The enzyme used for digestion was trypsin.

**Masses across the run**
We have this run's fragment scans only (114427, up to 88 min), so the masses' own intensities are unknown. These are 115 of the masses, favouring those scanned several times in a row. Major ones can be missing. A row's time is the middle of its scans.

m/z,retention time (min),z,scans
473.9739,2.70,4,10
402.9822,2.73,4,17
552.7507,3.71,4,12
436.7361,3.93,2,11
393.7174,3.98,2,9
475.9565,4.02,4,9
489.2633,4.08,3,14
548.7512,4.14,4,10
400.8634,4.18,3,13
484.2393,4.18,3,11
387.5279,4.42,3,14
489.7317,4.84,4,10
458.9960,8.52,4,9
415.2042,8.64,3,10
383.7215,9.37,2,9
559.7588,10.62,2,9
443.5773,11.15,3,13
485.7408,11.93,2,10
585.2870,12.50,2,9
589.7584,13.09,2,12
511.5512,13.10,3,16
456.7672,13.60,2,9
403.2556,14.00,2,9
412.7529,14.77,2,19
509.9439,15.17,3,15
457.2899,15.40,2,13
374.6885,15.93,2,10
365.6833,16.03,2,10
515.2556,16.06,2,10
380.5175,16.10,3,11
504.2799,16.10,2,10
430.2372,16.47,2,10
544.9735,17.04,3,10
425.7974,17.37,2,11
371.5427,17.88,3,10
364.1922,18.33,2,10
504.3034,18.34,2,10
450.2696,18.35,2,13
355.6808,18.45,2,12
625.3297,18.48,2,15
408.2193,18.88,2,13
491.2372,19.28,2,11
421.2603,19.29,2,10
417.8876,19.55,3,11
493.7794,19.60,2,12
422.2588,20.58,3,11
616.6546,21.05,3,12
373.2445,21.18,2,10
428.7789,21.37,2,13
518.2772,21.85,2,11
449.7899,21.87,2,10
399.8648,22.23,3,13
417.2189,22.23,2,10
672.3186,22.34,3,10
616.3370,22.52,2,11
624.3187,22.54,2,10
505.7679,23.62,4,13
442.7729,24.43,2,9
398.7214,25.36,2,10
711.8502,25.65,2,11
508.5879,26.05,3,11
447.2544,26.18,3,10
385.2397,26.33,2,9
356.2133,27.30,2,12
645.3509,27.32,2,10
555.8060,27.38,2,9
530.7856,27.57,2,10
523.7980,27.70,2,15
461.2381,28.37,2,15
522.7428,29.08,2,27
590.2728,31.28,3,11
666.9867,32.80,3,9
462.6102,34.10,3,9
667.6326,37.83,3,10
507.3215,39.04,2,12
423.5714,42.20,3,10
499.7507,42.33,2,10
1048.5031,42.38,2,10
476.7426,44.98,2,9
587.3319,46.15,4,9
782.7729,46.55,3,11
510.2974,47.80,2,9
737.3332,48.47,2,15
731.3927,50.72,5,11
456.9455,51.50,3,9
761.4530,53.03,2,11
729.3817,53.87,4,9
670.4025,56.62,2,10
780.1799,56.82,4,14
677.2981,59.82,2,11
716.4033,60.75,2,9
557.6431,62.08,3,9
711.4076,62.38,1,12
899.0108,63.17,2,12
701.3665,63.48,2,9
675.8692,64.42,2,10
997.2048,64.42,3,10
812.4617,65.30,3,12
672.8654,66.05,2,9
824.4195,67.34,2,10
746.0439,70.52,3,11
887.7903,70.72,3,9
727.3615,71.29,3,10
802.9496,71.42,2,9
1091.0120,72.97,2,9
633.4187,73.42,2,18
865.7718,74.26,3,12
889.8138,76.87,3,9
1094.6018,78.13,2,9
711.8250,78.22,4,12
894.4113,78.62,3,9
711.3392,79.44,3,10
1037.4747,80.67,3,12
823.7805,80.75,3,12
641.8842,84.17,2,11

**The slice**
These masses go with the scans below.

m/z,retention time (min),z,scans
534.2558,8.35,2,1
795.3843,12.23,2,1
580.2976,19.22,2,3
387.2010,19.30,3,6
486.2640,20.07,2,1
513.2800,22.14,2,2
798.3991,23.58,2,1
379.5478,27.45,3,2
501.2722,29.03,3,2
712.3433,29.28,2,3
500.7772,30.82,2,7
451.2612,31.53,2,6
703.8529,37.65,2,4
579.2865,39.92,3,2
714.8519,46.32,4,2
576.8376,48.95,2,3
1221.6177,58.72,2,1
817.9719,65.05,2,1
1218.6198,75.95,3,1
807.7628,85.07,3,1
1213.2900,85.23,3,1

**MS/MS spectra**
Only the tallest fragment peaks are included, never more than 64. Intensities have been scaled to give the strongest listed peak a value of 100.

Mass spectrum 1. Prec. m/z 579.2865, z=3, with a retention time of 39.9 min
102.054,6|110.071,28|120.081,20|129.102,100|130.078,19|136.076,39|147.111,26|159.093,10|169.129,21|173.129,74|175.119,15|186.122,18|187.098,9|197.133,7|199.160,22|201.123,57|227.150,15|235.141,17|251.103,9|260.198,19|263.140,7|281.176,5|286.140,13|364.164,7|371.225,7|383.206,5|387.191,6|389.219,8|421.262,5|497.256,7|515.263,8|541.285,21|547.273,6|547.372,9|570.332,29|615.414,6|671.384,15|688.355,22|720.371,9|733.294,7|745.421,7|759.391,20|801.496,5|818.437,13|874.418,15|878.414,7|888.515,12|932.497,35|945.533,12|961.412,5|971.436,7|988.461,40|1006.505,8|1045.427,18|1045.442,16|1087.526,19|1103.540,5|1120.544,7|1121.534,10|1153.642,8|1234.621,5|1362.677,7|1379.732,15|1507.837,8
Call: SLADVYVNDAFGTAHR
Certainty: 0.99
Assignments:
- immonium H, 110.071
- immonium F, 120.081
- immonium Y, 136.076
- a2, 173.129
- y1, 175.119
- b2, 201.123
- ADV internal, 286.140
- b4, 387.191
- y5, 541.285
- y6, 688.355
- y7, 759.391
- y8, 874.418
- y9-17, 971.436
- y9, 988.461
- y10, 1087.526

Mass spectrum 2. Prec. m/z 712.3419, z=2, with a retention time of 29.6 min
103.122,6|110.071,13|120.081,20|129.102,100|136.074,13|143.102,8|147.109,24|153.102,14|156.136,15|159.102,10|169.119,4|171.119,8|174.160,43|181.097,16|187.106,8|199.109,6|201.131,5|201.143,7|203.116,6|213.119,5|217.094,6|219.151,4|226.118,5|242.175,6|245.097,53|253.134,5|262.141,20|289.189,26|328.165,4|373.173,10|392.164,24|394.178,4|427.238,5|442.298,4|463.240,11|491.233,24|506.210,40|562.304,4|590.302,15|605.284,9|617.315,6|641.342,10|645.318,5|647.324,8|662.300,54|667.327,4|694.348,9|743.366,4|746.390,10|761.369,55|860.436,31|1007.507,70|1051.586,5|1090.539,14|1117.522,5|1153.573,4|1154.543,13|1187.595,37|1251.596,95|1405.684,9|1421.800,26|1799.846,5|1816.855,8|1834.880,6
Call: TAPM[Oxidation]FVVGVN[Deamidated]EDK
Certainty: 0.95
Assignments:
- immonium F, 120.081
- y1-18, 129.102
- y2, 262.141
- y3-18, 373.173
- PM[Oxidation]F internal, 392.164
- M[Oxidation]FV internal, 394.178
- PM[Oxidation]FV internal, 491.233
- y4, 506.210
- PM[Oxidation]FVV internal, 590.302
- y5, 605.284
- PM[Oxidation]FVVG internal, 647.324
- y6, 662.300
- y7-18, 743.366
- y7, 761.369
- y8, 860.436
- y9, 1007.507
- y10-64, 1090.539
- y10, 1154.543
- y11-64, 1187.595
- y11, 1251.596

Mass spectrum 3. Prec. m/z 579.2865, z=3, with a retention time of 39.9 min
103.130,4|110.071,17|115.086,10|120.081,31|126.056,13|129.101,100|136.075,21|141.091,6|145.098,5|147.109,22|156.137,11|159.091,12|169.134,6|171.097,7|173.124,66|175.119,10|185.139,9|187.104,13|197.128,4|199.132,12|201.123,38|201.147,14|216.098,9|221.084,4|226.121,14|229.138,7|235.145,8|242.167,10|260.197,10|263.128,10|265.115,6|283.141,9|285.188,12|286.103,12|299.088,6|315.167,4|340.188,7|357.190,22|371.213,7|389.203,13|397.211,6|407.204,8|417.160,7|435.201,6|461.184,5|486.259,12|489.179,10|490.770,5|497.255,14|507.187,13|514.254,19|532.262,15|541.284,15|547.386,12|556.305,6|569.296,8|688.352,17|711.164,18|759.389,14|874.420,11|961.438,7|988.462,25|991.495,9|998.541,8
The same precursor as scan 1 and at about the same time. Recurring here: that scan's b2, y1, y5, y6, y7, y8 and y9.
Call: SLADVYVNDAFGTAHR
Certainty: 0.99
Assignments:
- immonium H, 110.071
- immonium F, 120.081
- immonium Y, 136.075
- y1, 175.119
- b2, 201.123
- b5, 486.259
- y5, 541.284
- y6, 688.352
- y7, 759.389
- y8, 874.420
- y9, 988.462

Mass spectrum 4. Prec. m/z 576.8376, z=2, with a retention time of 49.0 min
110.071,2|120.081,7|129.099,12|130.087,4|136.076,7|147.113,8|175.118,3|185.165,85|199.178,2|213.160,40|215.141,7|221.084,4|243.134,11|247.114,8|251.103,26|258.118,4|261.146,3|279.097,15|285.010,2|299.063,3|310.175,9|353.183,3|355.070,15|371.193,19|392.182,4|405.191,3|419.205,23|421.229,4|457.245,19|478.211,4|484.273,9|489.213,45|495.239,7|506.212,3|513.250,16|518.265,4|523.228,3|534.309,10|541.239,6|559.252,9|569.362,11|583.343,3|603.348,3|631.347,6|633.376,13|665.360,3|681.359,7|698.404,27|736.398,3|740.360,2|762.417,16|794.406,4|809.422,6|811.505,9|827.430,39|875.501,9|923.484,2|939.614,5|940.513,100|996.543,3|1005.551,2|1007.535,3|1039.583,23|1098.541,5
Call: IVIEQIFYK
Certainty: 0.99
Assignments:
- immonium F, 120.081
- y1-17, 130.087
- immonium Y, 136.076
- y1, 147.113
- a2, 185.165
- b2, 213.160
- IE-28 internal, 215.141
- IE internal, 243.134
- y2, 310.175
- IEQ-18 internal, 353.183
- IEQ internal, 371.193
- y3, 457.245
- IEQI internal, 484.273
- EQIF internal, 518.265
- b5, 583.343
- y5-17, 681.359
- y6-18, 809.422
- y6, 827.430
- y7-17, 923.484
- y7, 940.513
- y8, 1039.583

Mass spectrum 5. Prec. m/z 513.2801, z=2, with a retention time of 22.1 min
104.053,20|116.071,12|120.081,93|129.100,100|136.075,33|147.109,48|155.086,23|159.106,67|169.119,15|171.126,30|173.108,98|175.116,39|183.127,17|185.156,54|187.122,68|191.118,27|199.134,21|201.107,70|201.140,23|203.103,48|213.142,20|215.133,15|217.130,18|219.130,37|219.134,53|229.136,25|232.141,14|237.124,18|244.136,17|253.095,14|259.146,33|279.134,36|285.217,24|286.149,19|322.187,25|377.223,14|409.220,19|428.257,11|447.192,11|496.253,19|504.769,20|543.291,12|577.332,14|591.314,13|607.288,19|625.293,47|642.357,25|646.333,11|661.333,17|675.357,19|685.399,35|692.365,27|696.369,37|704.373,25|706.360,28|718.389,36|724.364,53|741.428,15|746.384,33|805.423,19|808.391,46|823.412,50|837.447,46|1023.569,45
Call: SVIVTDSFR as its M+2 isotope
Certainty: 0.99
Assignments:
- immonium F, 120.081
- y1, 175.116
- y2, 322.187
- y3, 409.220
- y5-18, 607.288
- y5, 625.293
- y6, 724.364
- y7, 837.447

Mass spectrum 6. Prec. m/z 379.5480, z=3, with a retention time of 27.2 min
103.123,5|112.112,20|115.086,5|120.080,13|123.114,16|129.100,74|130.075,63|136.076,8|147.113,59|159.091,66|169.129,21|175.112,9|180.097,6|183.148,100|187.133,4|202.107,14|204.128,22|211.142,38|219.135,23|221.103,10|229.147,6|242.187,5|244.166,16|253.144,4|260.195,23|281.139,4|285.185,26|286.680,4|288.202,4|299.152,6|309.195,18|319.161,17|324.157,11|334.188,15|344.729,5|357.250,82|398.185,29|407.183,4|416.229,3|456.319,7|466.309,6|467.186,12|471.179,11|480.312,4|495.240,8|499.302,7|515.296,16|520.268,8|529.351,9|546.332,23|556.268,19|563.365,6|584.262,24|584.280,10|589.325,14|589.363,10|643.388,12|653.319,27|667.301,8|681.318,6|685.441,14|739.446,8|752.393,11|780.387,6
Call: LM[Oxidation]HWPVPLK
Certainty: 0.98
Assignments:
- y1, 147.113
- immonium W, 159.091
- y2-18, 242.187
- y2, 260.195
- b3-64, 334.188
- y3, 357.250
- b3, 398.185
- y4, 456.319
- M[Oxidation]HW internal, 471.179
- b4-64, 520.268
- a4, 556.268
- b4, 584.262
- a5, 653.319
- b5, 681.318
- y6, 739.446
- a6, 752.393
- b6, 780.387

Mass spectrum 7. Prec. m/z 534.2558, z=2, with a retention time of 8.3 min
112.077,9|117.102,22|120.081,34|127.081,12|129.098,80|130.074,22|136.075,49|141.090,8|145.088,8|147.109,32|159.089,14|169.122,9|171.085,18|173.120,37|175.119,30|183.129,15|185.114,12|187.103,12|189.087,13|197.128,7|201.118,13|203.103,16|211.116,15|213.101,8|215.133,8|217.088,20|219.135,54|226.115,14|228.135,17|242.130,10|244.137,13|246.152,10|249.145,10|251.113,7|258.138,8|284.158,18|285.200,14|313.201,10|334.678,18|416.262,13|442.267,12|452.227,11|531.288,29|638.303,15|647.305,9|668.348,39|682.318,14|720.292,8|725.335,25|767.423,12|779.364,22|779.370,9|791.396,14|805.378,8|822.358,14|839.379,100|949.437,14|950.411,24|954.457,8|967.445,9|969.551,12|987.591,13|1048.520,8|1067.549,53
Call: VQNSWNYR as its M+1 isotope
Certainty: 0.99
Assignments:
- immonium Y, 136.075
- immonium W, 159.089
- y1, 175.119
- b2, 228.135
- y3, 452.227
- y4, 638.303
- y5, 725.335
- y6-17, 822.358
- y6, 839.379
- y7-18, 949.437
- y7-17, 950.411
- y7, 967.445

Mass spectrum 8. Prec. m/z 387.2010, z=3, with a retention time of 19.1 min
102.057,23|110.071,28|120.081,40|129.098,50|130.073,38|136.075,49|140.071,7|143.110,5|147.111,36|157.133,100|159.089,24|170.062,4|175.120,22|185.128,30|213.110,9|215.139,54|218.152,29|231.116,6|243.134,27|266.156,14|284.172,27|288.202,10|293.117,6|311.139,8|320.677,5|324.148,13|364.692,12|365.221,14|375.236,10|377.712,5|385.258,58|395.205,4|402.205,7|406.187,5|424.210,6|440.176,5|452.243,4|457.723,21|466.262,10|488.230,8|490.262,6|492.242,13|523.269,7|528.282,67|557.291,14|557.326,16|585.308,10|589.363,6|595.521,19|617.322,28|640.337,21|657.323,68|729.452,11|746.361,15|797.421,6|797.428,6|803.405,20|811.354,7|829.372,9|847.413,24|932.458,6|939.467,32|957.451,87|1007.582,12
Call: AIQTEFWHK
Certainty: 0.99
Assignments:
- immonium H, 110.071
- immonium F, 120.081
- y1, 147.111
- a2, 157.133
- immonium W, 159.089
- b2, 185.128
- y2, 284.172
- y6^2, 424.210
- y3-18, 452.243
- y7^2, 488.230
- y4, 617.322
- y5, 746.361
- y6, 847.413
- y7-18, 957.451

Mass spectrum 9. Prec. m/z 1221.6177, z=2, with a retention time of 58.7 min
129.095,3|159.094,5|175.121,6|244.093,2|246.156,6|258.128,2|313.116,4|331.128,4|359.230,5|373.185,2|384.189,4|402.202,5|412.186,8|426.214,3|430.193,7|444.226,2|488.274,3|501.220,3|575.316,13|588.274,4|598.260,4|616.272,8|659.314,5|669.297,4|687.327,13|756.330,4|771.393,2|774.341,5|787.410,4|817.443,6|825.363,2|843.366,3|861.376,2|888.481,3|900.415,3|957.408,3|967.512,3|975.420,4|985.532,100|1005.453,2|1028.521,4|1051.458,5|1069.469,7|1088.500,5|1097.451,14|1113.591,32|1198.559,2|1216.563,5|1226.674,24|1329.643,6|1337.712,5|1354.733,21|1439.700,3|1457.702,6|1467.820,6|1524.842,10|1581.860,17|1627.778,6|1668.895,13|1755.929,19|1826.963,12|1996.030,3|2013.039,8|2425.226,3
Call: AGDSVWASSGGLQLQPAEISEIAR
Certainty: 0.99
Assignments:
- immonium W, 159.094
- y1, 175.121
- b3, 244.093
- y2, 246.156
- b4-18, 313.116
- b4, 331.128
- SVW internal, 373.185
- a5, 402.202
- b5-18, 412.186
- b5, 430.193
- SVWA internal, 444.226
- y5, 575.316
- a6, 588.274
- b6-18, 598.260
- b6, 616.272
- b7-18, 669.297
- b8-18, 756.330
- b8, 774.341
- y7, 817.443
- b9-18, 843.366
- b9, 861.376
- y8, 888.481
- b11-18, 957.408
- b11, 975.420
- y9, 985.532
- b12, 1088.500
- y10, 1113.591
- b13-18, 1198.559
- b13, 1216.563
- y11, 1226.674
- b14, 1329.643
- y12-17, 1337.712
- y12, 1354.733
- b15-18, 1439.700
- b15, 1457.702
- y13, 1467.820
- y14, 1524.842
- y15, 1581.860
- y16, 1668.895
- y17, 1755.929
- y18, 1826.963
- y19-17, 1996.030
- y19, 2013.039

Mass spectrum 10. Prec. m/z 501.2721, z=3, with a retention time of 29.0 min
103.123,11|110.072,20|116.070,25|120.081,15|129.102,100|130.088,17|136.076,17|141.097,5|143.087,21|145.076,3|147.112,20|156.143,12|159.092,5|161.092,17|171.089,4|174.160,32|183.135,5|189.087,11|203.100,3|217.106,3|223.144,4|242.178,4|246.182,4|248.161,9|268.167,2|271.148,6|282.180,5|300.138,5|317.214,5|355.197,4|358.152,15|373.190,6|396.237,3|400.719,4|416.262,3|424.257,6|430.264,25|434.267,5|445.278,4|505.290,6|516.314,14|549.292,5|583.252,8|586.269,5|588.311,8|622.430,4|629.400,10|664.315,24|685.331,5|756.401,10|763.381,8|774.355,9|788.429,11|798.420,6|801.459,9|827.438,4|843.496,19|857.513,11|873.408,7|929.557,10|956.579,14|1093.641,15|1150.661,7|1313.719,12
Call: STYGHIDVLAQAVK
Certainty: 0.99
Assignments:
- immonium H, 110.072
- y1-18, 129.102
- y1-17, 130.088
- immonium Y, 136.076
- y1, 147.112
- a2, 161.092
- b2, 189.087
- y4^2, 223.144
- y2, 246.182
- y3, 317.214
- YGH internal, 358.152
- y4, 445.278
- y5, 516.314
- y6, 629.400
- b7, 774.355
- y8, 843.496
- b8, 873.408
- y9, 956.579
- y10, 1093.641
- y11, 1150.661
- y12, 1313.719

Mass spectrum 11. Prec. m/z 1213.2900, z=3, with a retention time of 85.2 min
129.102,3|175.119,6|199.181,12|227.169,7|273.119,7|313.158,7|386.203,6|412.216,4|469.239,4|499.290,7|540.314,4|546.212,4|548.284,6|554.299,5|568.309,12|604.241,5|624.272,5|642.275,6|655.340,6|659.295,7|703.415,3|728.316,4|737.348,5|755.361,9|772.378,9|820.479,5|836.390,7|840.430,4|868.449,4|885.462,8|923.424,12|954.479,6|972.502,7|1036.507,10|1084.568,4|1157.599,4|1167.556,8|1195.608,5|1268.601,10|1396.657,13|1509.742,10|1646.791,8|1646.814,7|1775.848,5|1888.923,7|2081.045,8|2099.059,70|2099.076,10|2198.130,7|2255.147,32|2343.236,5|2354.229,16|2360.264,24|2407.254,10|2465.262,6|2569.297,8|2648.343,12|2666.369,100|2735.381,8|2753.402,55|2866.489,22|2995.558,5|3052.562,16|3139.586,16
Call: LISNASGELSPSQVGVPIIEHLQTMLSSSNPFER
Certainty: 0.99
Assignments:
- y1, 175.119
- a2, 199.181
- SNA internal, 273.119
- ISNA internal, 386.203
- PSQVG internal, 469.239
- b5, 499.290
- y4, 548.284
- b6-18, 568.309
- PIIEHL internal, 703.415
- b8, 772.378
- y7, 836.390
- b9-17, 868.449
- b9, 885.462
- y8, 923.424
- b10-18, 954.479
- b10, 972.502
- y9, 1036.507
- y10, 1167.556
- y11, 1268.601
- y12, 1396.657
- y13, 1509.742
- y14, 1646.791
- y15, 1775.848
- y16, 1888.923
- y18-18, 2081.045
- y18, 2099.059
- y19, 2198.130
- y20, 2255.147
- y21, 2354.229
- y22-17, 2465.262
- y23, 2569.297
- y24-18, 2648.343
- y24, 2666.369
- y25-18, 2735.381
- y25, 2753.402
- y26, 2866.489
- y27, 2995.558
- y28, 3052.562
- y29, 3139.586

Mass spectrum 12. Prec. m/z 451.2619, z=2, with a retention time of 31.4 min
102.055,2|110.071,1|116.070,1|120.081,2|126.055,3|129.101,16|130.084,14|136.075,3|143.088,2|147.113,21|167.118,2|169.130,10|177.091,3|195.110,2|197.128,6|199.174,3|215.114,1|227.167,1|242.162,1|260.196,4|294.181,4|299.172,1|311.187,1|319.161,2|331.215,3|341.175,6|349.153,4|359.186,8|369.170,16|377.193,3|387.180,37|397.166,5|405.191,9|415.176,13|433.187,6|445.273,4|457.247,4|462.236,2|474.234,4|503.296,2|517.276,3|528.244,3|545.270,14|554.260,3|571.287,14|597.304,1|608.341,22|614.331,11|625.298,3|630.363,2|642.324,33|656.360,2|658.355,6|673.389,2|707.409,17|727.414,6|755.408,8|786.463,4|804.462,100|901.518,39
Call: PPVYNAIK
Certainty: 0.99
Assignments:
- y1-18, 129.101
- y1-17, 130.084
- immonium Y, 136.075
- y1, 147.113
- a2, 167.118
- b2, 195.110
- PV internal, 197.128
- y2, 260.196
- b3, 294.181
- NAI internal, 299.172
- YNA internal, 349.153
- y4, 445.273
- b4, 457.247
- YNAI internal, 462.236
- PVYN internal, 474.234
- PVYNA internal, 545.270
- b5-17, 554.260
- b5, 571.287
- y5, 608.341
- a6, 614.331
- b6-17, 625.298
- b6, 642.324
- PVYNAI internal, 658.355
- y6, 707.409
- a7, 727.414
- b7, 755.408
- y7, 804.462
- p, 901.518

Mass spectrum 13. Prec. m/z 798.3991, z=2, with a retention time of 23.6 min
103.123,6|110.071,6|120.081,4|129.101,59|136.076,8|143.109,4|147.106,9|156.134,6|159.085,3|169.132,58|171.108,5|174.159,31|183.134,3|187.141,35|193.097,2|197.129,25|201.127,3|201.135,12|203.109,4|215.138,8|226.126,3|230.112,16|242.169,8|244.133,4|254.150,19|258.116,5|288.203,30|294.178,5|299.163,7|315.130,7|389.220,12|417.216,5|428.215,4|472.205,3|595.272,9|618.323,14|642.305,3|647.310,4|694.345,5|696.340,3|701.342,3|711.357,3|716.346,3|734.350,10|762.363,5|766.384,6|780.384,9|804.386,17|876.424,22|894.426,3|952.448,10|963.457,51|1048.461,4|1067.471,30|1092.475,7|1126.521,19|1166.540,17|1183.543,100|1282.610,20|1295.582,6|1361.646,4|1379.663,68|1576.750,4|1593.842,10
Call: unidentified

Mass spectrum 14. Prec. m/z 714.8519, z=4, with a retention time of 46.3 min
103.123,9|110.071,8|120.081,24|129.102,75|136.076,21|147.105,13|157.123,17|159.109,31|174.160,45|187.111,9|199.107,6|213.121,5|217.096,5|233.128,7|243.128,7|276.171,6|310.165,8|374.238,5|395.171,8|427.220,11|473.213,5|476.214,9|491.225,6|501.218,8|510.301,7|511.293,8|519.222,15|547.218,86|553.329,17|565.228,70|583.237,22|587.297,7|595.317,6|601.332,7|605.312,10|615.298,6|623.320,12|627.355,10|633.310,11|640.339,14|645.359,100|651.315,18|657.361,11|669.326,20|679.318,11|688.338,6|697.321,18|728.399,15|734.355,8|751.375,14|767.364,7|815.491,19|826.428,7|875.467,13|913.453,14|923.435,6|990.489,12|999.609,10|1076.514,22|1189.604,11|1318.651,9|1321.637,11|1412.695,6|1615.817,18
Call: FKPTYNPYTEPSLEIYSWHEGLGK
Certainty: 0.90
Assignments:
- immonium H, 110.071
- immonium F, 120.081
- y1-18, 129.102
- immonium Y, 136.076
- y2-17, 187.111
- b2, 276.171
- b5-18^2, 310.165
- y4, 374.238
- EPSL internal, 427.220
- PTYN internal, 476.214
- y6-17, 623.320
- y6, 640.339
- y11-17^2, 651.315
- b6-17, 734.355
- b6, 751.375
- y7, 826.428
- y8, 913.453
- y9, 1076.514
- y10, 1189.604
- y11, 1318.651
- y14, 1615.817

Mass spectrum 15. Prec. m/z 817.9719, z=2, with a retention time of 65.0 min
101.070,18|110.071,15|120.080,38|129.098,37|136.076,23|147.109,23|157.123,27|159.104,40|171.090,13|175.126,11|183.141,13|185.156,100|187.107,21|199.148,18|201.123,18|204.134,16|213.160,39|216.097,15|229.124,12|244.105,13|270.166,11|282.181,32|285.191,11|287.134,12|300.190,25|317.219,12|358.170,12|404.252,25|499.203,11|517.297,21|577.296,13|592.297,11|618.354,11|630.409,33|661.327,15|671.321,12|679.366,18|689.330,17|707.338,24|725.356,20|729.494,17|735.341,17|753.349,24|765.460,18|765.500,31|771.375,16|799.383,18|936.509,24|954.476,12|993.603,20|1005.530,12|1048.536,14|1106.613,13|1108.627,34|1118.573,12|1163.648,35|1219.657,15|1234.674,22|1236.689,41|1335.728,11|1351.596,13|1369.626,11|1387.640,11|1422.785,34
Call: VISVQDTYVLLSLGK
Certainty: 0.99
Assignments:
- immonium Q, 101.070
- immonium Y, 136.076
- y2-17, 187.107
- y2, 204.134
- b2, 213.160
- b3-18, 282.181
- b3, 300.190
- y3, 317.219
- y4, 404.252
- y6, 630.409
- y7, 729.494
- y9, 993.603
- b9, 1005.530
- y10, 1108.627
- y11-17, 1219.657
- y11, 1236.689
- y13, 1422.785

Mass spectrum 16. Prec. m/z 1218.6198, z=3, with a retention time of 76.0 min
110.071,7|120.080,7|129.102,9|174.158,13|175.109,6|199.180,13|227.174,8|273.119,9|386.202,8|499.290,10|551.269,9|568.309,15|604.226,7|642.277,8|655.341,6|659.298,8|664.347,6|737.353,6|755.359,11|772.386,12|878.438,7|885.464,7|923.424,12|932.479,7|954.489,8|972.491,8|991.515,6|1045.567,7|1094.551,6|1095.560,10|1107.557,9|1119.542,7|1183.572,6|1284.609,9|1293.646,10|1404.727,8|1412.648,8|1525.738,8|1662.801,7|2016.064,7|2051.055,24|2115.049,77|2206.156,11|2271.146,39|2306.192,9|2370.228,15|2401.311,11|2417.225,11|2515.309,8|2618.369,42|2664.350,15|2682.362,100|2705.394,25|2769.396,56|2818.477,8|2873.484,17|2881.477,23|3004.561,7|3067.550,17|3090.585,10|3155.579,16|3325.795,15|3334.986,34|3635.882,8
Compared with scan 11, this peptide measures about 15.99 Da heavier. Shared peaks include scan 11's b5, b8, b9, b10 and y8. Moved by the same mass: that scan's y11 to 1284.609, y12 to 1412.648, y13 to 1525.738, y14 to 1662.801, y18 to 2115.049.
Call: LISNASGELSPSQVGVPIIEHLQTM[Oxidation]LSSSNPFER
Certainty: 0.90
Assignments:
- immonium H, 110.071
- immonium F, 120.080
- a2, 199.180
- b2, 227.174
- SNA internal, 273.119
- ISNA internal, 386.202
- b5, 499.290
- b6-18, 568.309
- b8-17, 755.359
- b8, 772.386
- b9, 885.464
- y8, 923.424
- b10-18, 954.489
- b10, 972.491
- y19^2, 1107.557
- y10-64, 1119.542
- y11, 1284.609
- y12, 1412.648
- y13, 1525.738
- y14, 1662.801
- y18-64, 2051.055
- y18, 2115.049
- y20, 2271.146
- b25, 2618.369
- y24-18, 2664.350
- y24, 2682.362
- y25-64, 2705.394
- y25, 2769.396
- b27, 2818.477
- y28-64, 3004.561
- y29, 3155.579

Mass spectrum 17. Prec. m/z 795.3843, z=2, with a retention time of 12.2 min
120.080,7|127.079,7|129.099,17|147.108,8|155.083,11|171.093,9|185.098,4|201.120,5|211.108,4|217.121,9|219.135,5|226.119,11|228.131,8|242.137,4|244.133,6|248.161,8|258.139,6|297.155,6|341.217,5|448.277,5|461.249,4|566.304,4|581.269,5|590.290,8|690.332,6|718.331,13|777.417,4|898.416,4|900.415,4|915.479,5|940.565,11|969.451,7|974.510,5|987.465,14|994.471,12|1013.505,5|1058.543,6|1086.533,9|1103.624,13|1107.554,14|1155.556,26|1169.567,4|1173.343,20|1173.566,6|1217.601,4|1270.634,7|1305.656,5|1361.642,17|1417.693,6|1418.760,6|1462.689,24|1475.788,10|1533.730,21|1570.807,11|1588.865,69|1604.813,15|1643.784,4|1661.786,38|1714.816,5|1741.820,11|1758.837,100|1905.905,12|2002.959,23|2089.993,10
Call: VETHNHPTAVSPFPG
Certainty: 0.99
Assignments:
- immonium F, 120.080
- y2-18, 155.083
- a2, 201.120
- b2-18, 211.108
- b5, 581.269
- a6, 690.332
- b6, 718.331
- b8-18, 898.416
- b9-18, 969.451
- b9, 987.465
- a10, 1058.543
- b10, 1086.533
- b11-18, 1155.556
- b11, 1173.566
- b12, 1270.634
- y13, 1361.642
- b13, 1417.693

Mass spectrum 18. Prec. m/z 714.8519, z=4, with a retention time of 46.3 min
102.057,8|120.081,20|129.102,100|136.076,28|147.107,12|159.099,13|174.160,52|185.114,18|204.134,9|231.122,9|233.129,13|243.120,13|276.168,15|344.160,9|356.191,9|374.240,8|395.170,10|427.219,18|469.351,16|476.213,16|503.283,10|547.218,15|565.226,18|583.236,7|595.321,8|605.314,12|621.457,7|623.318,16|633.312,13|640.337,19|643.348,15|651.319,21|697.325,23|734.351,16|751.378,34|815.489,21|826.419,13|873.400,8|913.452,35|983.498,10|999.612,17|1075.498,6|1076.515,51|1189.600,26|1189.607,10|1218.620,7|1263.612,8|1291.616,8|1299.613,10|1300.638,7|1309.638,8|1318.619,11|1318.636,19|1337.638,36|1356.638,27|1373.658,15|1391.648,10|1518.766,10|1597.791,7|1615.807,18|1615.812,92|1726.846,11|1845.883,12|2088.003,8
The same precursor as scan 14 and at about the same time. The peaks in common include scan 14's y4, y6, y7, y8, y9, y10, y11 and y14.
Call: FKPTYNPYTEPSLEIYSWHEGLGK
Certainty: 0.99
Assignments:
- immonium F, 120.081
- y1-18, 129.102
- immonium Y, 136.076
- y2, 204.134
- b2, 276.168
- b3-17, 356.191
- y4, 374.240
- EPSL internal, 427.219
- PTYN internal, 476.213
- y5, 503.283
- y6-17, 623.318
- y6, 640.337
- y11-17^2, 651.319
- b6-17, 734.351
- b6, 751.378
- y7, 826.419
- y8, 913.452
- y9, 1076.515
- y10, 1189.600
- y11-18, 1300.638
- b22-17^2, 1318.619
- y11, 1318.636
- y13, 1518.766
- y14-18, 1597.791
- y14, 1615.812
- y15-18, 1726.846
- y16, 1845.883
- y18-18, 2088.003

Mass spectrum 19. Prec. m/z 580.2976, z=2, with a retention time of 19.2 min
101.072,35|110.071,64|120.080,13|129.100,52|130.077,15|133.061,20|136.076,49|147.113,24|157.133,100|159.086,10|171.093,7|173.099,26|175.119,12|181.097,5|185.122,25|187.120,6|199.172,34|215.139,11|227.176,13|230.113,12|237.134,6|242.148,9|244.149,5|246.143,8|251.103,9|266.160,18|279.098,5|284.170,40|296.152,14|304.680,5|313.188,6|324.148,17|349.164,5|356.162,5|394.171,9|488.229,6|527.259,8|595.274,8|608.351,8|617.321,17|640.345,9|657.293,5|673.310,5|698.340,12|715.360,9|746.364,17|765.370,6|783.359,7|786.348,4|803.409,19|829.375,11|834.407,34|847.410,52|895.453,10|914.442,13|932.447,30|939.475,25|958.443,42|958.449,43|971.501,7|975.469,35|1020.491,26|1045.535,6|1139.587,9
Same neutral mass as scan 8, in a different charge state and at about the same time. Shared peaks include scan 8's y1, y2, y4, y5 and y6.
Call: AIQTEFWHK
Certainty: 0.99
Assignments:
- immonium Q, 101.072
- immonium H, 110.071
- immonium F, 120.080
- y1, 147.113
- a2, 157.133
- y2-18, 266.160
- y2, 284.170
- b3, 313.188
- y4, 617.321
- y5, 746.364
- y6, 847.410
- y7-17, 958.443
- y7, 975.469

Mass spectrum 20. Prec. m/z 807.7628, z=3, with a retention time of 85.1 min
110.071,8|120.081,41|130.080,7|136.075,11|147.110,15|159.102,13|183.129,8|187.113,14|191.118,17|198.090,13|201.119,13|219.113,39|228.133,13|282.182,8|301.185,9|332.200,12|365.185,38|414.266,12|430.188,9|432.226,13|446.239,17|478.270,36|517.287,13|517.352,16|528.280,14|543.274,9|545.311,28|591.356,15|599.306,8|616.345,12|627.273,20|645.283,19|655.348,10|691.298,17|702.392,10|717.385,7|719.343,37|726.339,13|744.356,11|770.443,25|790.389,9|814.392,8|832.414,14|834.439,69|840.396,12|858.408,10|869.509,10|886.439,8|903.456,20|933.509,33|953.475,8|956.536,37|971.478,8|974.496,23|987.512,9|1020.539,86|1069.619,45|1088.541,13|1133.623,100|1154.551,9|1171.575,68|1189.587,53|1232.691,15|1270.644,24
Call: FAINVATDAANTVLSVDQIIM[Oxidation]AK
Certainty: 0.99
Assignments:
- immonium F, 120.081
- a2, 191.118
- b2, 219.113
- IN internal, 228.133
- y3-64, 301.185
- b3, 332.200
- y3, 365.185
- b4, 446.239
- y4, 478.270
- b5-17, 528.280
- b5, 545.311
- y5, 591.356
- b6, 616.345
- y6-17, 702.392
- b7, 717.385
- y7-64, 770.443
- b8, 832.414
- y7, 834.439
- y8-64, 869.509
- b9-17, 886.439
- b9, 903.456
- y8, 933.509
- y9-64, 956.536
- b10, 974.496
- y9, 1020.539
- y10-64, 1069.619
- b11, 1088.541
- y10, 1133.623
- b12-18, 1171.575
- b12, 1189.587
- y11, 1232.691
- b13-18, 1270.644

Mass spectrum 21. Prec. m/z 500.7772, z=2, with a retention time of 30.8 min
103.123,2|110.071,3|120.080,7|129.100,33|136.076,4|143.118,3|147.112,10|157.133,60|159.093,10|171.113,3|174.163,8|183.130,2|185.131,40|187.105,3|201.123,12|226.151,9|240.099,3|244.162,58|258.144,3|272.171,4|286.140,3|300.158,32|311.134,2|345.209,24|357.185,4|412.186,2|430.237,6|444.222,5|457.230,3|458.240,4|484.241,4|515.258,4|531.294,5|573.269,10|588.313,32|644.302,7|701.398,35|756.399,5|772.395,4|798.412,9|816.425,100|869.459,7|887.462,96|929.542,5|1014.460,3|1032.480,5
Call: IADLGWTPK
Certainty: 0.99
Assignments:
- LG-28 internal, 143.118
- y1, 147.112
- a2, 157.133
- immonium W, 159.093
- LG internal, 171.113
- b2, 185.131
- y2, 244.162
- DLG internal, 286.140
- b3, 300.158
- y3, 345.209
- LGWT internal, 458.240
- y4, 531.294
- y5, 588.313
- y6, 701.398
- y7-18, 798.412
- y7, 816.425
- y8-18, 869.459
- y8, 887.462

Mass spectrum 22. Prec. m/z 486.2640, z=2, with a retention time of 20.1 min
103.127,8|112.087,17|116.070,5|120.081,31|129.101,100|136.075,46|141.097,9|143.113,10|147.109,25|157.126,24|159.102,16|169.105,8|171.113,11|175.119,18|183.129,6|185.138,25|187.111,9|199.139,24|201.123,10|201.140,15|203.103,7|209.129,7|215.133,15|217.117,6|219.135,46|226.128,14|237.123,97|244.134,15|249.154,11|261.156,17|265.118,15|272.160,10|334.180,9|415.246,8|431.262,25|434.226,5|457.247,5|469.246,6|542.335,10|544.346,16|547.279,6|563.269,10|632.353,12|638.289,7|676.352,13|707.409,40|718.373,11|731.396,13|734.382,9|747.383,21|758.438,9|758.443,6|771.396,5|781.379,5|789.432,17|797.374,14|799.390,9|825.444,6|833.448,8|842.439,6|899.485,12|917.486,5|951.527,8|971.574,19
Call: TYYIGLNK
Certainty: 0.98
Assignments:
- y1-18, 129.101
- immonium Y, 136.075
- a2, 237.123
- y2, 261.156
- b2, 265.118
- y4, 431.262
- y5, 544.346
- y6, 707.409

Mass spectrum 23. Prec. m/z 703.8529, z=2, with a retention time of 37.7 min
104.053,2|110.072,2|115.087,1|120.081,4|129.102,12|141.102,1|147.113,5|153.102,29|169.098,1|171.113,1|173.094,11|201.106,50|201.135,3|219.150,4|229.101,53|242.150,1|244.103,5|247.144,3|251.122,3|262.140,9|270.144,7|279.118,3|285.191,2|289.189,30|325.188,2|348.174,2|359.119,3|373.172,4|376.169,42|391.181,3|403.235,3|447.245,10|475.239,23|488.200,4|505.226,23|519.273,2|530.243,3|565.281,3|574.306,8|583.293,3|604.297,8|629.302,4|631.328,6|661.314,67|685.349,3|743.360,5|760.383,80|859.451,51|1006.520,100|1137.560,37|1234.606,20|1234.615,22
Relative to scan 2, the neutral mass is about 16.98 Da lighter. Recurring here: scan 2's y2. Shifted by that mass: that scan's y10 to 1137.560, y11 to 1234.615.
Call: TAPMFVVGVNEDK
Certainty: 0.99
Assignments:
- immonium M, 104.053
- immonium F, 120.081
- y1-18, 129.102
- AP-28 internal, 141.102
- y1, 147.113
- AP internal, 169.098
- b2, 173.094
- PM-28 internal, 201.106
- FV-28 internal, 219.150
- PM internal, 229.101
- a3, 242.150
- FV internal, 247.144
- MF-28 internal, 251.122
- y2, 262.140
- b3, 270.144
- MF internal, 279.118
- NED internal, 359.119
- y3-18, 373.172
- PMF internal, 376.169
- y3, 391.181
- FVVG internal, 403.235
- PMFV internal, 475.239
- y4-17, 488.200
- y4, 505.226
- b5-18, 530.243
- PMFVV internal, 574.306
- y5, 604.297
- PMFVVG internal, 631.328
- y6, 661.314
- y7-17, 743.360
- y7, 760.383
- y8, 859.451
- y9, 1006.520
- y10, 1137.560
- y11, 1234.615

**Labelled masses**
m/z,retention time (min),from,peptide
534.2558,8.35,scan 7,VQNSWNYR as its M+1 isotope
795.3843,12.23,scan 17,VETHNHPTAVSPFPG
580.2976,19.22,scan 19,AIQTEFWHK
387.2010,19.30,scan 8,AIQTEFWHK
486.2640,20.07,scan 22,TYYIGLNK
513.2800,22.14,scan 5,SVIVTDSFR as its M+2 isotope
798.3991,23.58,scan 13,unlabelled
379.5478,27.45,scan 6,LM[Oxidation]HWPVPLK
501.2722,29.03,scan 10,STYGHIDVLAQAVK
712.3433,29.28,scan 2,TAPM[Oxidation]FVVGVN[Deamidated]EDK
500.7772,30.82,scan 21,IADLGWTPK
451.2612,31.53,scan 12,PPVYNAIK
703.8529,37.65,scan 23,TAPMFVVGVNEDK
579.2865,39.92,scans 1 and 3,SLADVYVNDAFGTAHR
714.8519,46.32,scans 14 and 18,FKPTYNPYTEPSLEIYSWHEGLGK
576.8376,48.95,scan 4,IVIEQIFYK
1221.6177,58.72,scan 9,AGDSVWASSGGLQLQPAEISEIAR
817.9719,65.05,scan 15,VISVQDTYVLLSLGK
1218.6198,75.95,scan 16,LISNASGELSPSQVGVPIIEHLQTM[Oxidation]LSSSNPFER
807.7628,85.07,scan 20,FAINVATDAANTVLSVDQIIM[Oxidation]AK
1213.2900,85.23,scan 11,LISNASGELSPSQVGVPIIEHLQTMLSSSNPFER